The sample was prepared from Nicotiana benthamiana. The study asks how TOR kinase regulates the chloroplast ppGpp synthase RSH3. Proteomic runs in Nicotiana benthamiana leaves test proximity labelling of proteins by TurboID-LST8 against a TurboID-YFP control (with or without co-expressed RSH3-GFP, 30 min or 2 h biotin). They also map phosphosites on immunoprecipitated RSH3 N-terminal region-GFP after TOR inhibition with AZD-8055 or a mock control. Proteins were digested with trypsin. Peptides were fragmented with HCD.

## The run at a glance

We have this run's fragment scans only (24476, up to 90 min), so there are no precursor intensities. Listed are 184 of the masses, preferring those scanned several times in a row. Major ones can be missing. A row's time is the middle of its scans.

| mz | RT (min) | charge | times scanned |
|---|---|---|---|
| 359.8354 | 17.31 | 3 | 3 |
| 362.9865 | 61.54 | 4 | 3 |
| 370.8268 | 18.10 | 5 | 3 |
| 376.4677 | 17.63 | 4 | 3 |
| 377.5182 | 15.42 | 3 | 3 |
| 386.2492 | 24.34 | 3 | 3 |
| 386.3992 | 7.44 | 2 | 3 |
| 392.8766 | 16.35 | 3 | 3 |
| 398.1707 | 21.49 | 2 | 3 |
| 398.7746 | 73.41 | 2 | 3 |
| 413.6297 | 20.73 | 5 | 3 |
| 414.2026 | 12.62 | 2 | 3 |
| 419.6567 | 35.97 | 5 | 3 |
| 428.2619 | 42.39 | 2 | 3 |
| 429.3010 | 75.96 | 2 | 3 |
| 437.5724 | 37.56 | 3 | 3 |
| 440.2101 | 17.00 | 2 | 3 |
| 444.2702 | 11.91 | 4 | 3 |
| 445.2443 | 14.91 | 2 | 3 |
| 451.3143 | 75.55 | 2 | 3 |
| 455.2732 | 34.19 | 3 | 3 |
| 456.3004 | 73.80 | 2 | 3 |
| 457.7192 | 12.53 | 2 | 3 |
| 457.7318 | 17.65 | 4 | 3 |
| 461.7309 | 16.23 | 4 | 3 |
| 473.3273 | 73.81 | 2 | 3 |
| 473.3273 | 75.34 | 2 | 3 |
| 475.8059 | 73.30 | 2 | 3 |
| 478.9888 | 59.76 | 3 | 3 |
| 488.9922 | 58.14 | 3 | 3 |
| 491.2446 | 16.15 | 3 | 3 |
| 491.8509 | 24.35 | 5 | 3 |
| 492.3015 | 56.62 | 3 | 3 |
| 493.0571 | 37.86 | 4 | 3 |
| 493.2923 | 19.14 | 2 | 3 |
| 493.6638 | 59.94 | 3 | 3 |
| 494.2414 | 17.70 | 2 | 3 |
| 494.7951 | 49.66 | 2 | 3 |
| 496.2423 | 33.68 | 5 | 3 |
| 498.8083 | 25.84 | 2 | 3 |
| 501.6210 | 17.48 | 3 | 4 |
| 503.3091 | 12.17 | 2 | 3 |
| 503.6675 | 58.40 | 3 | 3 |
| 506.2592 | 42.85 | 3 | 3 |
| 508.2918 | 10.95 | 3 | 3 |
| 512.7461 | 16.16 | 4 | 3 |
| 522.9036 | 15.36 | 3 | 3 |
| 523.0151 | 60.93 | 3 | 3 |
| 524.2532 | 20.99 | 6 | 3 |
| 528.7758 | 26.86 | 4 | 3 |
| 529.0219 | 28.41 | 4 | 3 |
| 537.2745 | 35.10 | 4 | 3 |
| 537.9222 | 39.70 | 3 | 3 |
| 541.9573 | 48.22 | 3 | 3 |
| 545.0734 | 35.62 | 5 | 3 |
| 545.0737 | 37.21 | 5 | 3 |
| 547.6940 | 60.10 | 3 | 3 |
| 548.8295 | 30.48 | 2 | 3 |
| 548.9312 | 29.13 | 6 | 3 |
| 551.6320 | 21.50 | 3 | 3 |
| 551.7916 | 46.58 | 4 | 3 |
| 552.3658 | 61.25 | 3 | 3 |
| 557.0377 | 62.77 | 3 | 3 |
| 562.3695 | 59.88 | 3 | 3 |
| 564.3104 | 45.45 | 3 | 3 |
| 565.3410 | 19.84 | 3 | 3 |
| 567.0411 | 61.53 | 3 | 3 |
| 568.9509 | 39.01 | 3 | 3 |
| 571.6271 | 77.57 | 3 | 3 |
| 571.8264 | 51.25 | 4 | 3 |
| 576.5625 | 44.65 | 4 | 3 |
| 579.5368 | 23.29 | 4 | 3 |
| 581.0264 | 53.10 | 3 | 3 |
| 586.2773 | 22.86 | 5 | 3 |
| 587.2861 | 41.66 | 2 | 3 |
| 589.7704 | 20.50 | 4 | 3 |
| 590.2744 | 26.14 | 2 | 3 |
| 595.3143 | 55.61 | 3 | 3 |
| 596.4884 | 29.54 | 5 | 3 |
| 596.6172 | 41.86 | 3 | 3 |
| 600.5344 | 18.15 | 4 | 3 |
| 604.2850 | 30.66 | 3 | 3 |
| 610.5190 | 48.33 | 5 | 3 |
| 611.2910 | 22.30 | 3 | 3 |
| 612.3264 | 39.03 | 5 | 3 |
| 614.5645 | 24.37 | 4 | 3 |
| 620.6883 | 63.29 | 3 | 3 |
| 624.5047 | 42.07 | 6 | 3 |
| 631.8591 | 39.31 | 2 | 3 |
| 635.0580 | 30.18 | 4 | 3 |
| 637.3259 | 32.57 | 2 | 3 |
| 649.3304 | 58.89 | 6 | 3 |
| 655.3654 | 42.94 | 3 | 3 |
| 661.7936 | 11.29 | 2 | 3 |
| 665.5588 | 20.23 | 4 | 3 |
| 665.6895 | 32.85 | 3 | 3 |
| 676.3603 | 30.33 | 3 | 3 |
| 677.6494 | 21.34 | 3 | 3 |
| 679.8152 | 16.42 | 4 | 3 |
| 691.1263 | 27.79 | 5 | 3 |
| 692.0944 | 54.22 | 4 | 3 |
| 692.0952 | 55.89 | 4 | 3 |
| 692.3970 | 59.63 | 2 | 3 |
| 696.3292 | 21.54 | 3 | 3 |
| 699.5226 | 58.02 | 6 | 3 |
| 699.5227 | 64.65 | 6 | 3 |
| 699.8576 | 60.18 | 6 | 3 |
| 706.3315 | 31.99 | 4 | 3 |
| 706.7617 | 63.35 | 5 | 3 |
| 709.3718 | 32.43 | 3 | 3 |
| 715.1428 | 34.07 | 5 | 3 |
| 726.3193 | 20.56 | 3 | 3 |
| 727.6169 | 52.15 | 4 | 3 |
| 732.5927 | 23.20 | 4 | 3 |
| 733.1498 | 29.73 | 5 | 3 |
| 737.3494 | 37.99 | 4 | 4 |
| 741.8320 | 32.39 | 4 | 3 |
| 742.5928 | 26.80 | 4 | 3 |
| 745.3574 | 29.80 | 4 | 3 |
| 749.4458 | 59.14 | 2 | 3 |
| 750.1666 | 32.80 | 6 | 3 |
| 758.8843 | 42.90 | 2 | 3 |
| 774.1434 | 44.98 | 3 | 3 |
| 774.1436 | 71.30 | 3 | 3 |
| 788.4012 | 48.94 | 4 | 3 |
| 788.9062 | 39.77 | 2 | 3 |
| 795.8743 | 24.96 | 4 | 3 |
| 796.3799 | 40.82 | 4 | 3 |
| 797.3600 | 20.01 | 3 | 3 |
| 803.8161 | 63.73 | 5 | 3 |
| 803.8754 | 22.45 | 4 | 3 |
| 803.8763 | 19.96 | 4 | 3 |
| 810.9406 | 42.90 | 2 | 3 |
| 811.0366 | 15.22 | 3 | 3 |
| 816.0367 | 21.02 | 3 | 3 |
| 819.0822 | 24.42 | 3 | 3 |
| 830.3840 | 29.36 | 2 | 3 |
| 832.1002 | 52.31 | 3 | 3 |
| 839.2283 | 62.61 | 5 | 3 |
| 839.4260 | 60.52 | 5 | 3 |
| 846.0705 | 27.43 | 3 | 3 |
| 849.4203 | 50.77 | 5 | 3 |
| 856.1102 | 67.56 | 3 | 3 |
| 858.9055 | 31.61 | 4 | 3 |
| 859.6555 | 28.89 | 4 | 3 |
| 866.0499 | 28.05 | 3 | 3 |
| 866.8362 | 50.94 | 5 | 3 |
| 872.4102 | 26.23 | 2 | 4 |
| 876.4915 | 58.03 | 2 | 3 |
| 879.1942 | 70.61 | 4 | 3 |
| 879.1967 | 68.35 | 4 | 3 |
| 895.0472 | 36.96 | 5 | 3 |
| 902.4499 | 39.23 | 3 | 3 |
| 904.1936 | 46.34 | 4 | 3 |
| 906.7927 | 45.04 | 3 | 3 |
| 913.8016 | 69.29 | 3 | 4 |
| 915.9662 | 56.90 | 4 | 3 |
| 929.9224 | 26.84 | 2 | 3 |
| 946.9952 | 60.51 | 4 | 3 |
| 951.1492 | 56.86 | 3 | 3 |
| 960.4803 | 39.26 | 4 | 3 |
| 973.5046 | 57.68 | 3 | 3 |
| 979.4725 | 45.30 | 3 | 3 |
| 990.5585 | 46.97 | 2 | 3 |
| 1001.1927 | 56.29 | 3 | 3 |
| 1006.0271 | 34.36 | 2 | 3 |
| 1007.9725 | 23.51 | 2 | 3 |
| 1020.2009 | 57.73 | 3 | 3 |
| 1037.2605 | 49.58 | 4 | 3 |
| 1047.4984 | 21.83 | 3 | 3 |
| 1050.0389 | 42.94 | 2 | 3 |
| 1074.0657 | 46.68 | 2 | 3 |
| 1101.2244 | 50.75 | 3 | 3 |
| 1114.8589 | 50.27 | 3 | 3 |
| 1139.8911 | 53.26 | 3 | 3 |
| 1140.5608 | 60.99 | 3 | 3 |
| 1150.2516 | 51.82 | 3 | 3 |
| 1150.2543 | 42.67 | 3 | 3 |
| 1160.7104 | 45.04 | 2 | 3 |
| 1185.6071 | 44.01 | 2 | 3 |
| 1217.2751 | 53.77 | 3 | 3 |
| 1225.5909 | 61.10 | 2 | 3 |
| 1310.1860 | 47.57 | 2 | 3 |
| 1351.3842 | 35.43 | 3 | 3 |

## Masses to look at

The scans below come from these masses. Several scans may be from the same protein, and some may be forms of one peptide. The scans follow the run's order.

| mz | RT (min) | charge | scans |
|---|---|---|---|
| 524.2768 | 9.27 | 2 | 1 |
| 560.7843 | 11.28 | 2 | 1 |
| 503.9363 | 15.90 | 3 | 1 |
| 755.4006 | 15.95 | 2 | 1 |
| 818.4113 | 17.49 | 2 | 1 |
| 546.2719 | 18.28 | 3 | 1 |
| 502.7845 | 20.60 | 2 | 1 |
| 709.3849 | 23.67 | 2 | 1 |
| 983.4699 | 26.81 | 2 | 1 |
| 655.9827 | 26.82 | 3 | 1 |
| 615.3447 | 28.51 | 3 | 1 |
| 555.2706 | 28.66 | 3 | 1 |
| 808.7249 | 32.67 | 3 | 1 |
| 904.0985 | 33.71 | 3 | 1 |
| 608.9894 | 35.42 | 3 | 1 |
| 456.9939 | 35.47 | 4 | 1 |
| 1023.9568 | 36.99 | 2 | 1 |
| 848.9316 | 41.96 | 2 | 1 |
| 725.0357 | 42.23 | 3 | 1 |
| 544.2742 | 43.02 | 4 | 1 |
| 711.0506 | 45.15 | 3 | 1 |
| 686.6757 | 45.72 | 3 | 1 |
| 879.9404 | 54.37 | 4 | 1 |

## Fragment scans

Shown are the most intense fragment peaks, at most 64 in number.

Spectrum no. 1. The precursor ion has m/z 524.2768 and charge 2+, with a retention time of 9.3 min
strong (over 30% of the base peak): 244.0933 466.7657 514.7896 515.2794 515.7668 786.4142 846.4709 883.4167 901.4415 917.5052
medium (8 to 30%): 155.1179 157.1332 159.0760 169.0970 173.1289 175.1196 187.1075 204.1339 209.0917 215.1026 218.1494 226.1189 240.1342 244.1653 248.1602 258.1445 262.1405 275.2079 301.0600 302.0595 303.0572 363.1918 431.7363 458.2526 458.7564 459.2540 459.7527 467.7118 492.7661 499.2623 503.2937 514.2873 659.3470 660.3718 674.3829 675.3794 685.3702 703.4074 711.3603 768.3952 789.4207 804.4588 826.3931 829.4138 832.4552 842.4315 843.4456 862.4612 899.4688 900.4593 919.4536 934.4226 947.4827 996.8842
Call: DQVRVSTDK
Posterior probability: 0.75
Fragment annotation:
244.09 → b2
262.14 → y2
363.19 → y3
458.25 → y8-NH3++
466.77 → y8++
499.26 → b4
515.28 → parent-H2O++
515.77 → parent-NH3++
685.37 → b6
768.40 → b7-H2O
786.41 → b7
804.46 → y7
883.42 → b8-H2O
901.44 → b8

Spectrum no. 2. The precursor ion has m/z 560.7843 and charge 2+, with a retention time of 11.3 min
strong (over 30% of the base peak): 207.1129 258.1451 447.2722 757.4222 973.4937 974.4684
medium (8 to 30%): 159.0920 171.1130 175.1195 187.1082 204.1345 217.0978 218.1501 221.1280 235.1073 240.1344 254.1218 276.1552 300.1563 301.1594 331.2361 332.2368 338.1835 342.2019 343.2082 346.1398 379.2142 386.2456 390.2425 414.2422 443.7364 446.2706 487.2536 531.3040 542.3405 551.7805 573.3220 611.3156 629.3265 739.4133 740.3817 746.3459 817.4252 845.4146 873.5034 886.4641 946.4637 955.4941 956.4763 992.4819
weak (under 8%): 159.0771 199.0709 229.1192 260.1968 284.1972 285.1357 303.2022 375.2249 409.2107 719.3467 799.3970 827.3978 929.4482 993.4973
Call: FSEPREVEK
Posterior probability: 0.99
Fragment annotation:
207.11 → a2
217.10 → b2-H2O
229.12 → int(EV)
235.11 → b2
258.15 → y2-H2O
276.16 → y2
346.14 → b3-H2O
375.22 → y3
379.21 → y6++
443.74 → y7++
487.25 → y8++
551.78 → parent-H2O++
611.32 → int(PREVE)
739.41 → y6-H2O
746.35 → b6
757.42 → y6
817.43 → a7
827.40 → b7-H2O
845.41 → b7
886.46 → y7
946.46 → a8
955.49 → y8-H2O
956.48 → y8-NH3
973.49 → y8
974.47 → b8

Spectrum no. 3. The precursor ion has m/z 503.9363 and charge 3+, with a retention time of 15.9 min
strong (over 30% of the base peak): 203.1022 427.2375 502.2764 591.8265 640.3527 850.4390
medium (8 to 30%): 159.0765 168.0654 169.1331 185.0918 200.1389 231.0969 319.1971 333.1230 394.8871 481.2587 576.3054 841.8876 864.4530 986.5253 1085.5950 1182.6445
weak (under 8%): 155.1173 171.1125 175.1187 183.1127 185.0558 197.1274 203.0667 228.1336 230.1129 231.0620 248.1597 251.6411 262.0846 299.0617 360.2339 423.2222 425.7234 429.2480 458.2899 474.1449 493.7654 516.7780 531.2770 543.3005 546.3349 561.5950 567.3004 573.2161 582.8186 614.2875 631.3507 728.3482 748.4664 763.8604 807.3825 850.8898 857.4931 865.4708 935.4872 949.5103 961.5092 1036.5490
Call: TEPPVEGRLPDATK
Posterior probability: 0.99
Fragment annotation:
169.13 → int(PV-CO)
197.13 → int(PV)
203.10 → a2
231.10 → b2
248.16 → y2
319.20 → y3
394.89 → y11+++
423.22 → int(EPPV)
427.24 → y12+++
429.25 → y8++
481.26 → b9-H2O++
493.77 → y9++
531.28 → y5
543.30 → y10++
582.82 → y11-H2O++
591.83 → y11++
631.35 → y12-H2O++
640.35 → y12++
961.51 → b9-H2O
986.53 → y9
1085.60 → y10
1182.64 → y11

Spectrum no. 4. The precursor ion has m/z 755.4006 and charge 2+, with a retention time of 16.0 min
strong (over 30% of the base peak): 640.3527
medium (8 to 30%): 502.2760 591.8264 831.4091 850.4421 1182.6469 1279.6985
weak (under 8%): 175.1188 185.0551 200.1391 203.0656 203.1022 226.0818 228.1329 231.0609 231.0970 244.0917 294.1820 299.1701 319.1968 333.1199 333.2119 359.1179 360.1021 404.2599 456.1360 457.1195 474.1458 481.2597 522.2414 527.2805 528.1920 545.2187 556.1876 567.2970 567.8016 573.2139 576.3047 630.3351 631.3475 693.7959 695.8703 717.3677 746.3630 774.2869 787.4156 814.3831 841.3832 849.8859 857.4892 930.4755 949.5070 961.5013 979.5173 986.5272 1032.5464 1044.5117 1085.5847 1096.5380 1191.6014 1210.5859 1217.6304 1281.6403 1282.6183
The same neutral mass as scan 3, in a different charge state and at about the same time. The peaks in common include scan 3's b2, y3, y9, y10, y11, y11++ and y12++.
Call: TEPPVEGRLPDATK
Posterior probability: 0.99
Fragment annotation:
203.10 → a2
231.10 → b2
294.18 → int(PPV)
319.20 → y3
481.26 → b9-H2O++
591.83 → y11++
631.35 → y12-H2O++
640.35 → y12++
695.87 → y13-H2O++
857.49 → y8
961.50 → b9-H2O
979.52 → b9
986.53 → y9
1085.58 → y10
1182.65 → y11
1191.60 → b11
1279.70 → y12

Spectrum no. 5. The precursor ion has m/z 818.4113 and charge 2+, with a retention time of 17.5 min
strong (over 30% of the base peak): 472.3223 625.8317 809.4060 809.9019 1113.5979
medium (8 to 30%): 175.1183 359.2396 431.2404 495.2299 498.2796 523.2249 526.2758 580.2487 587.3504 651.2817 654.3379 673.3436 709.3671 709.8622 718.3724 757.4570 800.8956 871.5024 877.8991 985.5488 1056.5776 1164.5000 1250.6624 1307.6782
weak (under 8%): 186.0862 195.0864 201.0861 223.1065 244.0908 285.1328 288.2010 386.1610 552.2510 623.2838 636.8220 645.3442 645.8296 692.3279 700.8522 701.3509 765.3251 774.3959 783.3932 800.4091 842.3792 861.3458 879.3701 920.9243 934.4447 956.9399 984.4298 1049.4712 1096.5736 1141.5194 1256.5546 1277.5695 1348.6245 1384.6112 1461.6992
Call: AEQGHGANNGIDIAIR
Posterior probability: 0.99
Fragment annotation:
175.12 → y1
186.09 → int(QG)
195.09 → int(GH)
201.09 → b2
288.20 → y2
359.24 → y3
386.16 → b4
472.32 → y4
495.23 → a5
523.22 → b5
552.25 → a6
580.25 → b6
587.35 → y5
623.28 → a7
625.83 → y12++
645.34 → y13-H2O++
645.83 → y13-NH3++
651.28 → b7
654.34 → y13++
709.37 → y14-H2O++
709.86 → y14-NH3++
718.37 → y14++
757.46 → y7
765.33 → b8
809.41 → parent-H2O++
809.90 → parent-NH3++
871.50 → y8
879.37 → b9
985.55 → y9
1049.47 → b11
1056.58 → y10
1096.57 → y11-NH3
1113.60 → y11
1164.50 → b12
1250.66 → y12
1277.57 → b13
1307.68 → y13
1348.62 → b14
1461.70 → b15

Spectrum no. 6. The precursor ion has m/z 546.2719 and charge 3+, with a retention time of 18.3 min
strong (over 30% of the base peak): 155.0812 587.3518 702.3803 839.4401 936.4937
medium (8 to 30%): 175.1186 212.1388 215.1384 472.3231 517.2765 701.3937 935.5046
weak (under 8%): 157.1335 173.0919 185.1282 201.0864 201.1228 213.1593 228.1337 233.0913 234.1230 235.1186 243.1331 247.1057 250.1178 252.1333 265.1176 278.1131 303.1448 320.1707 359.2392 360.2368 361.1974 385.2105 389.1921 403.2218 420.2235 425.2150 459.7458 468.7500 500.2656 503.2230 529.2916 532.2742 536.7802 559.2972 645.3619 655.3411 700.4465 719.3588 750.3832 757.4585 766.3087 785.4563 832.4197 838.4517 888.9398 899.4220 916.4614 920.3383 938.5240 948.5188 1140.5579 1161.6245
Call: AEQ[+0.9840]GHGANNGIDIAIR
Posterior probability: 0.50
Competing matches: AEQGHGAN[+0.9840]NGIDIAIR (0.35); AEQGHGANN[+0.9840]GIDIAIR (0.10)
The site of the modification is ambiguous.
Fragment annotation (top candidate):
173.09 → a2
175.12 → y1
201.09 → b2
359.24 → y3
472.32 → y4
587.35 → y5
757.46 → y7
766.31 → b8

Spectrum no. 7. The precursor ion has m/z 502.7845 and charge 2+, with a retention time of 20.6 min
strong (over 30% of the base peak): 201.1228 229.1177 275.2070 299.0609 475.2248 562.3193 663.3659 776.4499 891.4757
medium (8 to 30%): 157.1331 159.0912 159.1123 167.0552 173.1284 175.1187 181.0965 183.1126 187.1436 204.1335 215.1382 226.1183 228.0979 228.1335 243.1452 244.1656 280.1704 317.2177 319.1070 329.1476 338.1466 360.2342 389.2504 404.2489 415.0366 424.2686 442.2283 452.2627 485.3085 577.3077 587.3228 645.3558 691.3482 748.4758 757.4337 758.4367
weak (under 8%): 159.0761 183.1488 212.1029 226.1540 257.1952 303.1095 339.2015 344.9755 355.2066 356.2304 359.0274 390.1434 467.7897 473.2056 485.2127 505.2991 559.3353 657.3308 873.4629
Call: IDITGTSIGK
Posterior probability: 0.99
Fragment annotation:
159.08 → int(TG)
187.14 → int(IT-CO)
201.12 → a2
204.13 → y2
215.14 → int(IT)
229.12 → b2
317.22 → y3
404.25 → y4
505.30 → y5
562.32 → y6
645.36 → y7-H2O
663.37 → y7
758.44 → y8-H2O
776.45 → y8
873.46 → y9-H2O
891.48 → y9

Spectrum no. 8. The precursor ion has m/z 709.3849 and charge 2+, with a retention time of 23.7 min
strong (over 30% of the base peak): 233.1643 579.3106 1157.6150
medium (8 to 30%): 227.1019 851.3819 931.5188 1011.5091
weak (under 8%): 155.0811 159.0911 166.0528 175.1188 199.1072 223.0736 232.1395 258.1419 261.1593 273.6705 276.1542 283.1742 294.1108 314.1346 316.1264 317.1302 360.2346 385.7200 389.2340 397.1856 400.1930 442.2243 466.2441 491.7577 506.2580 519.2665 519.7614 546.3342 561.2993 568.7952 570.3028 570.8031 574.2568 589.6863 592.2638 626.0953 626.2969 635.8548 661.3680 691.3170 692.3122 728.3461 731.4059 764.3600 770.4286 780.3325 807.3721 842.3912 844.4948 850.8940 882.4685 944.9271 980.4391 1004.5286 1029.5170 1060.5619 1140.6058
Call: FIPESIGREIEK
Posterior probability: 0.99
Fragment annotation:
199.11 → int(PE-CO)
227.10 → int(PE)
233.16 → a2
258.14 → y2-H2O
261.16 → b2
276.15 → y2
314.13 → int(PES)
389.23 → y3
506.26 → b9-H2O++
570.30 → y10-H2O++
570.80 → y10-NH3++
579.31 → y10++
635.85 → y11++
731.41 → y6
844.49 → y7
882.47 → b8-H2O
931.52 → y8
1011.51 → b9-H2O
1060.56 → y9
1140.61 → y10-NH3
1157.62 → y10

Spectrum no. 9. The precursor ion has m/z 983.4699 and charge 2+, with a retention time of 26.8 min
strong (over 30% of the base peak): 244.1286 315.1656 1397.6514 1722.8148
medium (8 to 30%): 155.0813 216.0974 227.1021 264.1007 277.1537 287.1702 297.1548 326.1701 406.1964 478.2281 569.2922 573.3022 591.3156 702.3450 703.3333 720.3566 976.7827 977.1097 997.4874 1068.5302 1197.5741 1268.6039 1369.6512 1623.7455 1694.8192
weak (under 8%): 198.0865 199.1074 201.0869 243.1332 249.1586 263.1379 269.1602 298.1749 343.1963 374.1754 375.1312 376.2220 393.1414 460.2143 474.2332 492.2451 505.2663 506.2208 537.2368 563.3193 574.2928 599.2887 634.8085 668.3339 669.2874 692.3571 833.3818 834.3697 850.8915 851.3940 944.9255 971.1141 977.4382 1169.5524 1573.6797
Call: LDRPADETVAEAEPEVPGA
Posterior probability: 0.99
Fragment annotation:
155.08 → int(PG)
199.11 → int(EP-CO)
201.09 → int(AE)
227.10 → int(EP)
244.13 → y3
326.17 → int(PEV)
343.20 → y4
569.29 → y6
599.29 → b11++
634.81 → b12++
668.33 → b6
997.49 → b9
1068.53 → b10
1197.57 → b11
1268.60 → b12
1369.65 → a13
1397.65 → b13
1623.75 → b15
1694.82 → a16
1722.81 → b16

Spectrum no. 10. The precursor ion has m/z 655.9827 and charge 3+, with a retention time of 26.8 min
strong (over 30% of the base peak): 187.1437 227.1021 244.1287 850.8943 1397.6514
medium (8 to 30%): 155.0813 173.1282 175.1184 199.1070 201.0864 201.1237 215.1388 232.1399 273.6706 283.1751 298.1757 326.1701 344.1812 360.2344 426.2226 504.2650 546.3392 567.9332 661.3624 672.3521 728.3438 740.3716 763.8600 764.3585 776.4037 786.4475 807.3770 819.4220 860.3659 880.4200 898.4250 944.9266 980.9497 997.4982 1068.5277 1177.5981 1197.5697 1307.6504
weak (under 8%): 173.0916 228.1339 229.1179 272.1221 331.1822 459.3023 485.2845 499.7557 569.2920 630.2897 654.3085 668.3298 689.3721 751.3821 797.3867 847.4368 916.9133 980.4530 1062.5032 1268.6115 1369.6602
Same neutral mass as scan 9, at another charge and at about the same time. The peaks in common include scan 9's b6, b9, b10, b11, b12, b13, y3 and y6.
Call: LDRPADETVAEAEPEVPGA
Posterior probability: 0.99
Fragment annotation:
201.12 → a2
229.12 → b2
244.13 → y3
272.12 → int(AEA)
326.17 → int(PEV)
569.29 → y6
668.33 → b6
880.42 → b8-H2O
898.43 → b8
997.50 → b9
1068.53 → b10
1197.57 → b11
1268.61 → b12
1369.66 → a13
1397.65 → b13

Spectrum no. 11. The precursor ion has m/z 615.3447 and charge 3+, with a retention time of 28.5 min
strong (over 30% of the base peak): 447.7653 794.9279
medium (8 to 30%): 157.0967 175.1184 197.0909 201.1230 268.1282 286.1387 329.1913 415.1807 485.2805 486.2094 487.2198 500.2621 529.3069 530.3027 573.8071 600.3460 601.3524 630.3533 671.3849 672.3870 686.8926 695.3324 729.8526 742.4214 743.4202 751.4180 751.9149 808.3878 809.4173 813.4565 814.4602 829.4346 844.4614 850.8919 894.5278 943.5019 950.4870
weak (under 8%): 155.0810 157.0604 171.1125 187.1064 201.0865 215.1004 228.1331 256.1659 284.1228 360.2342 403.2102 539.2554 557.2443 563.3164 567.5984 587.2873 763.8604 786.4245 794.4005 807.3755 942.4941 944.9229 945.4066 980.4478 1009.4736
Call: GVVSEIIHDPGRGAPLAR
Posterior probability: 0.90
Fragment annotation:
157.10 → b2
175.12 → y1
256.17 → b3
447.77 → y9++
573.81 → y11++
630.35 → y12++
686.89 → y13++
751.42 → y14++
751.91 → y14++ M+1
786.42 → y15-NH3++
794.93 → y15++
844.46 → y16++
894.53 → y9
950.49 → b9

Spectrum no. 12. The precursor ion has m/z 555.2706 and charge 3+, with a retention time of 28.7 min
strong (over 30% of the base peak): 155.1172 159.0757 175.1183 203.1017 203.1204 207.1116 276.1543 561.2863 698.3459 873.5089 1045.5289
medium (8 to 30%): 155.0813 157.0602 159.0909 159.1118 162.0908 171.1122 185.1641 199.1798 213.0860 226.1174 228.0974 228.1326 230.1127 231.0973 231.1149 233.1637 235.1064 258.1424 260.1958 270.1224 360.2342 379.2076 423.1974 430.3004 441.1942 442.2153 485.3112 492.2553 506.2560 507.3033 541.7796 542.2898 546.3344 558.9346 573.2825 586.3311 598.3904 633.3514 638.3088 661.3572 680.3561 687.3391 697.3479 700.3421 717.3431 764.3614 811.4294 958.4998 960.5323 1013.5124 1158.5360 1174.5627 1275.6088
Call: VMSATESFIHGLDEK
Posterior probability: 0.99
Fragment annotation:
203.12 → a2
231.11 → b2
258.14 → y2-H2O
276.15 → y2
423.20 → int(HGLD)
561.29 → y5
638.31 → y11++
698.35 → y6
717.34 → y13++
811.43 → y7
958.50 → y8
1045.53 → y9
1174.56 → y10
1275.61 → y11

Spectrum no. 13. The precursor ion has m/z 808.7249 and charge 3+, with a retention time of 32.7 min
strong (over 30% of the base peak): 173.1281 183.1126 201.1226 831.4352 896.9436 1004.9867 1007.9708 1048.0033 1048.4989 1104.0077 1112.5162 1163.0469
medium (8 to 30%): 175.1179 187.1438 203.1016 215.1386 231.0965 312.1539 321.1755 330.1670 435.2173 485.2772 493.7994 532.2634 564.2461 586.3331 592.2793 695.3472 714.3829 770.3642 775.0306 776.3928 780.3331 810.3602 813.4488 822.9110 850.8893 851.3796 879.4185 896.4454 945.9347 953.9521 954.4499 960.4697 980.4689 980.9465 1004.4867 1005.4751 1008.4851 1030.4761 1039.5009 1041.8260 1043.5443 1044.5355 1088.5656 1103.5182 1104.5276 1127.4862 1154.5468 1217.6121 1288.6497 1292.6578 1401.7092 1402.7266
Call: VTESTDFNELAEKEPWLNSSK
Posterior probability: 0.99
Fragment annotation:
173.13 → a2
183.11 → b2-H2O
201.12 → b2
203.10 → int(TE-CO)
231.10 → int(TE)
312.15 → b3-H2O
321.18 → y3
330.17 → b3
435.22 → y4
780.33 → b7
822.91 → y14++
831.44 → y7
896.45 → y15++
896.94 → y15++ M+1
953.95 → y16++
954.45 → y16++ M+1
960.47 → y8
1004.49 → y17++
1004.99 → y17++ M+1
1039.50 → y18-NH3++
1048.00 → y18++
1048.50 → y18++ M+1
1088.57 → y9
1103.52 → y19-H2O++
1104.01 → y19-NH3++
1112.52 → y19++
1154.55 → y20-NH3++
1163.05 → y20++
1217.61 → y10
1288.65 → y11
1401.71 → y12

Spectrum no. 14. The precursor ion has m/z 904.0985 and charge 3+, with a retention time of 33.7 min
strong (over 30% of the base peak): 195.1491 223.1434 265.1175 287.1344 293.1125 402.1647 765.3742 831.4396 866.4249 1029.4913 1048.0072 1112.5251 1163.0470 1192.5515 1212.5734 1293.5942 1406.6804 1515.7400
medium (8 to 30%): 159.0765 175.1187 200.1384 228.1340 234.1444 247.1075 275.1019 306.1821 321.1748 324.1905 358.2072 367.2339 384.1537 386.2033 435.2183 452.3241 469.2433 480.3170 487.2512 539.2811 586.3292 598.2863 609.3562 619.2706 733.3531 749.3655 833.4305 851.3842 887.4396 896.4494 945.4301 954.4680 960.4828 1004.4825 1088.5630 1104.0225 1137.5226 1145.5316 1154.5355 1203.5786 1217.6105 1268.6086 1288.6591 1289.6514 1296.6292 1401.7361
Compared with scan 13, this peptide measures about 286.12 Da heavier. Shared peaks include scan 13's y10, y11, y12, y15++, y17++, y18++, y19++ and y20++. Moved by the same mass: scan 13's b2 to 487.25 (b5 here).
Call: SAQVTESTDFNELAEKEPWLNSSK
Posterior probability: 0.99
Fragment annotation:
159.08 → b2
234.14 → y2
287.13 → b3
321.17 → y3
358.21 → a4
386.20 → b4
435.22 → y4
469.24 → b5-H2O
487.25 → b5
598.29 → b6-H2O
831.44 → y7
887.44 → y15-H2O++
896.45 → y15++
960.48 → y8
1004.48 → y17++
1048.01 → y18++
1088.56 → y9
1104.02 → y19-NH3++
1112.53 → y19++
1154.54 → y20-NH3++
1163.05 → y20++
1203.58 → y21-H2O++
1212.57 → y21++
1217.61 → y10
1288.66 → y11
1289.65 → y11 M+1
1401.74 → y12

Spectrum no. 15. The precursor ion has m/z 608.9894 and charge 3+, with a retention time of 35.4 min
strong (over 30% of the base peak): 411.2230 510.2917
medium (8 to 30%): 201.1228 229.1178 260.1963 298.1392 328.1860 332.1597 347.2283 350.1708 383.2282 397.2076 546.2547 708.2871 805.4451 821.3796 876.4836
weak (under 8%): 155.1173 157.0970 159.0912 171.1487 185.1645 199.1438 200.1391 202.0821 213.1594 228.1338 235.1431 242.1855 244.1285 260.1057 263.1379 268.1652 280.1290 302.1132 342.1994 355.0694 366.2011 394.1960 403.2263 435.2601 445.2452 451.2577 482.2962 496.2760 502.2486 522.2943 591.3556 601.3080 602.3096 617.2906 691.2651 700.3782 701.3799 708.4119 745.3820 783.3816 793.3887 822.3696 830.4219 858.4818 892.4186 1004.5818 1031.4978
Call: KDWYDIKAPSVFDIK
Posterior probability: 0.99
Fragment annotation:
159.09 → imm(W)
242.19 → y2-H2O
244.13 → b2
260.20 → y2
403.23 → y7++
502.25 → b8-NH3++
522.29 → y4
691.27 → b5-NH3
708.29 → b5
783.38 → b13++
793.39 → a6
805.45 → y7
821.38 → b6
858.48 → y8-H2O
876.48 → y8
1004.58 → y9

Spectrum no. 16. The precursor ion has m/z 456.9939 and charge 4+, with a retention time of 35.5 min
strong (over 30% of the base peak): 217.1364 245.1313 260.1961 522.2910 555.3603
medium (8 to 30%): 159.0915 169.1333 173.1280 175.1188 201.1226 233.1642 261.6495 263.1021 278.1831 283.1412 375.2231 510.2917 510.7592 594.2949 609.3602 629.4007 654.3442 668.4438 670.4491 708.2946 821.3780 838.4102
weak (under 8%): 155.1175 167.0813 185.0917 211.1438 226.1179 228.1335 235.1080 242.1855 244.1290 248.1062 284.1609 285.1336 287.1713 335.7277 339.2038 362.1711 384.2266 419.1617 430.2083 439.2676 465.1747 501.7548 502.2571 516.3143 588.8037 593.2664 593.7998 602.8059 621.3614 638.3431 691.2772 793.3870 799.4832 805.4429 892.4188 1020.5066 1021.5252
The same neutral mass as scan 15, at another charge and at about the same time. Recurring here: scan 15's b2, b5, b6, y2, y4 and y7.
Call: KDWYDIKAPSVFDIK
Posterior probability: 0.99
Fragment annotation:
159.09 → imm(W)
226.12 → b2-H2O
242.19 → y2-H2O
244.13 → b2
260.20 → y2
261.65 → y4++
284.16 → int(PSV)
362.17 → int(VFD)
375.22 → y3
430.21 → b3
465.17 → int(DWY)
501.75 → b8-H2O++
502.26 → b8-H2O++ M+1
510.76 → b8++
522.29 → y4
593.27 → b4
593.80 → b10-H2O++
594.29 → b10-NH3++
602.81 → b10++
621.36 → y5
691.28 → b5-NH3
708.29 → b5
793.39 → a6
805.44 → y7
821.38 → b6
1020.51 → b8

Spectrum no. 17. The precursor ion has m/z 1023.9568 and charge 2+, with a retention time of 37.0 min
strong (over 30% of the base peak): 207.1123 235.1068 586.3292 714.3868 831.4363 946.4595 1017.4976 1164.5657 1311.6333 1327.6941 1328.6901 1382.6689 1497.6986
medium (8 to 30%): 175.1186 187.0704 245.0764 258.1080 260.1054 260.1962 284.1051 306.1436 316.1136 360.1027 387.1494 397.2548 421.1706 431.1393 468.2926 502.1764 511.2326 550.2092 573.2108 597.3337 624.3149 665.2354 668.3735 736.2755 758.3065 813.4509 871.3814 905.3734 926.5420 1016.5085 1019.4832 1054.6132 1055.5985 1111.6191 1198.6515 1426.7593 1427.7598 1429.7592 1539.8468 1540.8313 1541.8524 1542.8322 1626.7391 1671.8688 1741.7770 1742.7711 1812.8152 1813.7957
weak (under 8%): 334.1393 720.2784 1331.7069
Call: YAADEDAFFADYAEAHLK
Posterior probability: 0.99
Fragment annotation:
187.07 → int(AD)
207.11 → a2
235.11 → b2
245.08 → int(DE)
258.11 → int(AAD)
260.20 → y2
306.14 → b3
316.11 → int(ADE)
334.14 → int(DAF)
360.10 → int(DED)
387.15 → int(AADE)
397.25 → y3
421.17 → b4
431.14 → int(ADED)
468.29 → y4
550.21 → b5
597.33 → y5
665.24 → b6
668.37 → y6
736.28 → b7
831.44 → y7
871.38 → y15++
946.46 → y8
1017.50 → y9
1164.57 → y10
1311.63 → y11
1382.67 → y12
1497.70 → y13
1626.74 → y14
1741.78 → y15
1742.77 → y15 M+1
1812.82 → y16

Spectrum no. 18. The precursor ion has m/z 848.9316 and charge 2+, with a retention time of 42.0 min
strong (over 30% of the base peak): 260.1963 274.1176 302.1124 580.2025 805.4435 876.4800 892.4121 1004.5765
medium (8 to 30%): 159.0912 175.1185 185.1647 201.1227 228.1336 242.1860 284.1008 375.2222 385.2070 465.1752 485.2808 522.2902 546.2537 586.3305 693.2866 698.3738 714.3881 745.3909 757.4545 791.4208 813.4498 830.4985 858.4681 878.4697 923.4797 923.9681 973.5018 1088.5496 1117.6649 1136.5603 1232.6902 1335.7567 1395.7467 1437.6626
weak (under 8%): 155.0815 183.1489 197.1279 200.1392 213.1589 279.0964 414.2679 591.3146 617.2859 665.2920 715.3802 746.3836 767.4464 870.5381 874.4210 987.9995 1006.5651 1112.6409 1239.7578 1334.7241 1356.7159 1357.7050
Relative to scan 15, the neutral mass is about 128.10 Da lighter. Shared peaks include scan 15's y2, y4, y7, y8 and y9. Shifted by that mass: that scan's b5 to 580.20 (b4 here), b6 to 693.29 (b5 here).
Call: DWYDIKAPSVFDIK
Posterior probability: 0.99
Fragment annotation:
159.09 → imm(W)
200.14 → int(KA)
242.19 → y2-H2O
260.20 → y2
274.12 → a2
279.10 → int(YD)
284.10 → b2-H2O
302.11 → b2
375.22 → y3
465.18 → b3
522.29 → y4
546.25 → int(PSVFD)
580.20 → b4
665.29 → a5
693.29 → b5
698.37 → y12++
791.42 → y13++
805.44 → y7
858.47 → y8-H2O
876.48 → y8
892.41 → b7
1004.58 → y9
1117.66 → y10
1232.69 → y11
1395.75 → y12
1437.66 → b12

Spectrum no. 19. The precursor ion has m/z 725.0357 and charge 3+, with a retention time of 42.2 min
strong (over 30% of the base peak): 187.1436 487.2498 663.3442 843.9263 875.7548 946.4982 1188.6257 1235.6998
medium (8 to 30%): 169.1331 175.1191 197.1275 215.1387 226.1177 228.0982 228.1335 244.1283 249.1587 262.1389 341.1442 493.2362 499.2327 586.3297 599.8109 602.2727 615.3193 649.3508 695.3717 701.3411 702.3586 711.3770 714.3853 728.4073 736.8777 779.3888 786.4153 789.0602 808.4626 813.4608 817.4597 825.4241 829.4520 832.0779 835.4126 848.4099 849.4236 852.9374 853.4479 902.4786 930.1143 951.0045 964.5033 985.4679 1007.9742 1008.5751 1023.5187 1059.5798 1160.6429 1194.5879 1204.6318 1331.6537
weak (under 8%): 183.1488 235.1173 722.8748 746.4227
Call: VREFTLAEIEHFVDPQDK
Posterior probability: 0.99
Fragment annotation:
187.14 → int(TL-CO)
197.13 → int(TL-H2O)
215.14 → int(TL)
226.12 → int(PQ)
244.13 → y4++
262.14 → y2
341.14 → int(DPQ)
487.25 → y4
493.24 → y8++
602.27 → y5
615.32 → b5-H2O
663.34 → b11++
701.34 → y6
728.41 → b6-H2O
736.88 → b12++
746.42 → b6
786.42 → b13++
817.46 → b7
835.41 → b14-NH3++
843.93 → b14++
848.41 → y7
946.50 → b8
985.47 → y8
1059.58 → b9
1188.63 → b10

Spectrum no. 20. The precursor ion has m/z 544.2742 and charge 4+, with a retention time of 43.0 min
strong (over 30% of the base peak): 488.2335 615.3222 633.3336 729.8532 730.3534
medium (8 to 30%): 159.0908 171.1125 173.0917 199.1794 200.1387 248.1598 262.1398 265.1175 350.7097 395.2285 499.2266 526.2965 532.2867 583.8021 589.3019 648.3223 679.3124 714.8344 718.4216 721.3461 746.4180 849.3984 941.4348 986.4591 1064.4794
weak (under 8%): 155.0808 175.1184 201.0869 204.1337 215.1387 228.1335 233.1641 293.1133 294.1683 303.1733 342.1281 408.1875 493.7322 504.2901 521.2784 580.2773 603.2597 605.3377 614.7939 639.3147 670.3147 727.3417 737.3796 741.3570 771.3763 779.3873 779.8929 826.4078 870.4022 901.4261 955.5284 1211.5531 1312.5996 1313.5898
Call: VREFTLAEIEHFVDPEDK
Posterior probability: 0.99
Fragment annotation:
262.14 → y2
342.13 → int(DPE)
488.23 → y4
493.73 → y8++
499.23 → int(HFVD)
504.29 → a4
532.29 → b4
603.26 → y5
605.34 → a5
614.79 → y10++
615.32 → b5-H2O
633.33 → b5
670.31 → y11-H2O++
679.31 → y11++
714.83 → y12++
718.42 → a6
746.42 → b6
771.38 → y13++
849.40 → y7
986.46 → y8
1211.55 → y10-NH3

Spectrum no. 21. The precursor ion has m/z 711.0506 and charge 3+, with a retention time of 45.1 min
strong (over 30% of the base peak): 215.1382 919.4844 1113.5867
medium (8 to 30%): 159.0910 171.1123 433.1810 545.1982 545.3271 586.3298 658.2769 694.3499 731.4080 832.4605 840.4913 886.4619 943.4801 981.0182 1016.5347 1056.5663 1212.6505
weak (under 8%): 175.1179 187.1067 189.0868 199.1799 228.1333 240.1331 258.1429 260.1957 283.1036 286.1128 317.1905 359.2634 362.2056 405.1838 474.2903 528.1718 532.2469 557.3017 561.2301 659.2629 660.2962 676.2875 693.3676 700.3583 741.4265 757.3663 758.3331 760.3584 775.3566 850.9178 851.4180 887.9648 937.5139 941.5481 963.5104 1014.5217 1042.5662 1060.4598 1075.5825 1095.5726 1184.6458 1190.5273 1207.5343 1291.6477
Call: VASVVREVTDGVSTWADVLK
Posterior probability: 0.99
Fragment annotation:
159.09 → imm(W)
171.11 → b2
187.11 → int(SV)
189.09 → int(ST)
240.13 → b3-H2O
258.14 → b3
260.20 → y2
359.26 → y3
362.21 → b7-H2O++
474.29 → y4
545.33 → y5
557.30 → b11++
731.41 → y6
741.43 → b7
832.46 → y7
840.49 → b8
887.96 → y16++
919.48 → y8
941.55 → b9
981.02 → y18++
1016.53 → y19++
1056.57 → b10
1075.58 → y10
1095.57 → b11-H2O
1113.59 → b11
1212.65 → b12
1291.65 → y12

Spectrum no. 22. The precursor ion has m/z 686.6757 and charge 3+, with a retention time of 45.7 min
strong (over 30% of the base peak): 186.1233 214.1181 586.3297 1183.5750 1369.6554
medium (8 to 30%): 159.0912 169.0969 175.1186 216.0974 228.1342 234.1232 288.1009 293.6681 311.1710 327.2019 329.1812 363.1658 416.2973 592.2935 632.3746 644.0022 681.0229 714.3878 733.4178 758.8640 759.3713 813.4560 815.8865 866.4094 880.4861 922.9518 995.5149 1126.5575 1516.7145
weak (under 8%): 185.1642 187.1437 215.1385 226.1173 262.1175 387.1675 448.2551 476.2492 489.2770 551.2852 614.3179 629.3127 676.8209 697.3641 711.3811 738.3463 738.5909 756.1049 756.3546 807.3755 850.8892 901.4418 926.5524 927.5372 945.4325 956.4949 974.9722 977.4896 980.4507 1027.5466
Call: NVLTNFWGMDFTTDKLR
Posterior probability: 0.99
Fragment annotation:
159.09 → imm(W)
175.12 → y1
186.12 → a2
187.14 → int(LT-CO)
214.12 → b2
215.14 → int(LT)
216.10 → int(TN)
234.12 → int(NF-CO)
262.12 → int(NF)
311.17 → int(LTN-H2O)
327.20 → b3
329.18 → int(LTN)
363.17 → int(TNF)
416.30 → y3
476.25 → int(LTNF)
592.29 → y10++
632.37 → y5
676.82 → y11-NH3++
733.42 → y6
758.86 → y12++
759.37 → y12++ M+1
807.38 → y13-NH3++
815.89 → y13++
866.41 → y14++
880.49 → y7
922.95 → y15++
995.51 → y8
1126.56 → y9
1183.58 → y10
1369.66 → y11
1516.71 → y12

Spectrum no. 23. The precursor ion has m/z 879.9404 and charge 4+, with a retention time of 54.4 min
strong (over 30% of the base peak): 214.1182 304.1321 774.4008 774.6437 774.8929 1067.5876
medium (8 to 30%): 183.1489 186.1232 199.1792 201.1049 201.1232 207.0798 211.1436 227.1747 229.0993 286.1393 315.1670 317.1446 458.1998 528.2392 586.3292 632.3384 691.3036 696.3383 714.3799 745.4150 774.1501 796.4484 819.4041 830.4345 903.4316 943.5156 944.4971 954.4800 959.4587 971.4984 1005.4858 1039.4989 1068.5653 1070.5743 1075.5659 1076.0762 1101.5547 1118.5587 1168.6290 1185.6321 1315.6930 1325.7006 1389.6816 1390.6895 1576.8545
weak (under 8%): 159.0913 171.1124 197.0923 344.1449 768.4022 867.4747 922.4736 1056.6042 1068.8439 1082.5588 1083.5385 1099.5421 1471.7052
Call: VNVDEVASVIKEVTDGPSTWGDVLWKYPTHSS selected as M+1
Posterior probability: 0.90
Fragment annotation:
159.09 → imm(W)
186.12 → a2
197.09 → b2-NH3
214.12 → b2
528.24 → y5
691.30 → y6
819.40 → y7
959.46 → y17++
1005.49 → y8
1083.54 → b21-H2O++
1101.55 → y30+++
1118.56 → y9
1389.68 → y12
1390.69 → y12 M+1

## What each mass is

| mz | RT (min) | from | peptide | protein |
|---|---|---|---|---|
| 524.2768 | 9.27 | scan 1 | DQVRVSTDK (uncertain) | glycine--tRNA ligase (A0A1U7XSA6), if the peptide is right |
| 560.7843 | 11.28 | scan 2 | FSEPREVEK | glycine--tRNA ligase (A0A1U7XSA6) |
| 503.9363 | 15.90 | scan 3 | TEPPVEGRLPDATK | APX |
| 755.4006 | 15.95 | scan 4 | TEPPVEGRLPDATK | APX |
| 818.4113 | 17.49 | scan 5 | AEQGHGANNGIDIAIR | APX |
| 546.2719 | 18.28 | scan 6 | AEQ[+0.9840]GHGANNGIDIAIR (site uncertain) | APX |
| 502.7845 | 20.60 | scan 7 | IDITGTSIGK | glycine--tRNA ligase (A0A1U7XSA6) |
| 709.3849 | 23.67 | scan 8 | FIPESIGREIEK | cyc07 |
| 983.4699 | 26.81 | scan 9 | LDRPADETVAEAEPEVPGA | a variant or close relative of cyc07 |
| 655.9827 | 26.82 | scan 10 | LDRPADETVAEAEPEVPGA | a variant or close relative of cyc07 |
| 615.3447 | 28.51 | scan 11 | GVVSEIIHDPGRGAPLAR | a variant or close relative of 60S ribosomal protein L8 (A0A1U7VYE1) |
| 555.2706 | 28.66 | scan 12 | VMSATESFIHGLDEK | ATP citrate synthase (A0A1U7YL68) |
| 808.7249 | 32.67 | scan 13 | VTESTDFNELAEKEPWLNSSK | ATP citrate synthase (A0A1U7YL68) |
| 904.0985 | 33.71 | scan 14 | SAQVTESTDFNELAEKEPWLNSSK | ATP citrate synthase (A0A1U7YL68) |
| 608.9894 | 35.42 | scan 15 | KDWYDIKAPSVFDIK | cyc07 |
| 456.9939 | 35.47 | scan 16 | KDWYDIKAPSVFDIK | cyc07 |
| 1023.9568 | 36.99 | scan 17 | YAADEDAFFADYAEAHLK | APX |
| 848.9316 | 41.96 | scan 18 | DWYDIKAPSVFDIK | cyc07 |
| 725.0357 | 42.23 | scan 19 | VREFTLAEIEHFVDPQDK | a variant or close relative of glycine--tRNA ligase (A0A1U7XSA6) |
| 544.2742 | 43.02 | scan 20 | VREFTLAEIEHFVDPEDK | a variant or close relative of glycine--tRNA ligase (A0A1U7XSA6) |
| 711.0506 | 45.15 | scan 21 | VASVVREVTDGVSTWADVLK | glycine--tRNA ligase (A0A1U7XSA6) |
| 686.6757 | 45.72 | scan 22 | NVLTNFWGMDFTTDKLR | cyc07 |
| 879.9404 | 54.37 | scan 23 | VNVDEVASVIKEVTDGPSTWGDVLWKYPTHSS selected as M+1 | a variant or close relative of glycine--tRNA ligase (A0A1U7XSA6) |

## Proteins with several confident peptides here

- Scans 2, 7, 19, 20, 21 and 23: 6 peptides of glycine--tRNA ligase (LOC104240647, A0A1U7XSA6, Nicotiana sylvestris) or of its close relatives. Scan 1 may belong here too.
- Scans 3, 4, 5, 6 and 17: 3 peptides of Ascorbate peroxidase (APX, Q42941, Nicotiana tabacum). These scans cover residues 64-79, 123-136 and 224-241 of its 250 residues.
- Scans 8, 9, 10, 15, 16, 18 and 22: 5 peptides of Small ribosomal subunit protein eS1 (cyc07, Q285L8, Nicotiana tabacum) or of its close relatives.
- Scans 12, 13 and 14: 3 peptides of ATP citrate synthase (LOC104245638, A0A1U7YL68, Nicotiana sylvestris). These scans cover residues 31-54 and 242-256 of its 423 residues.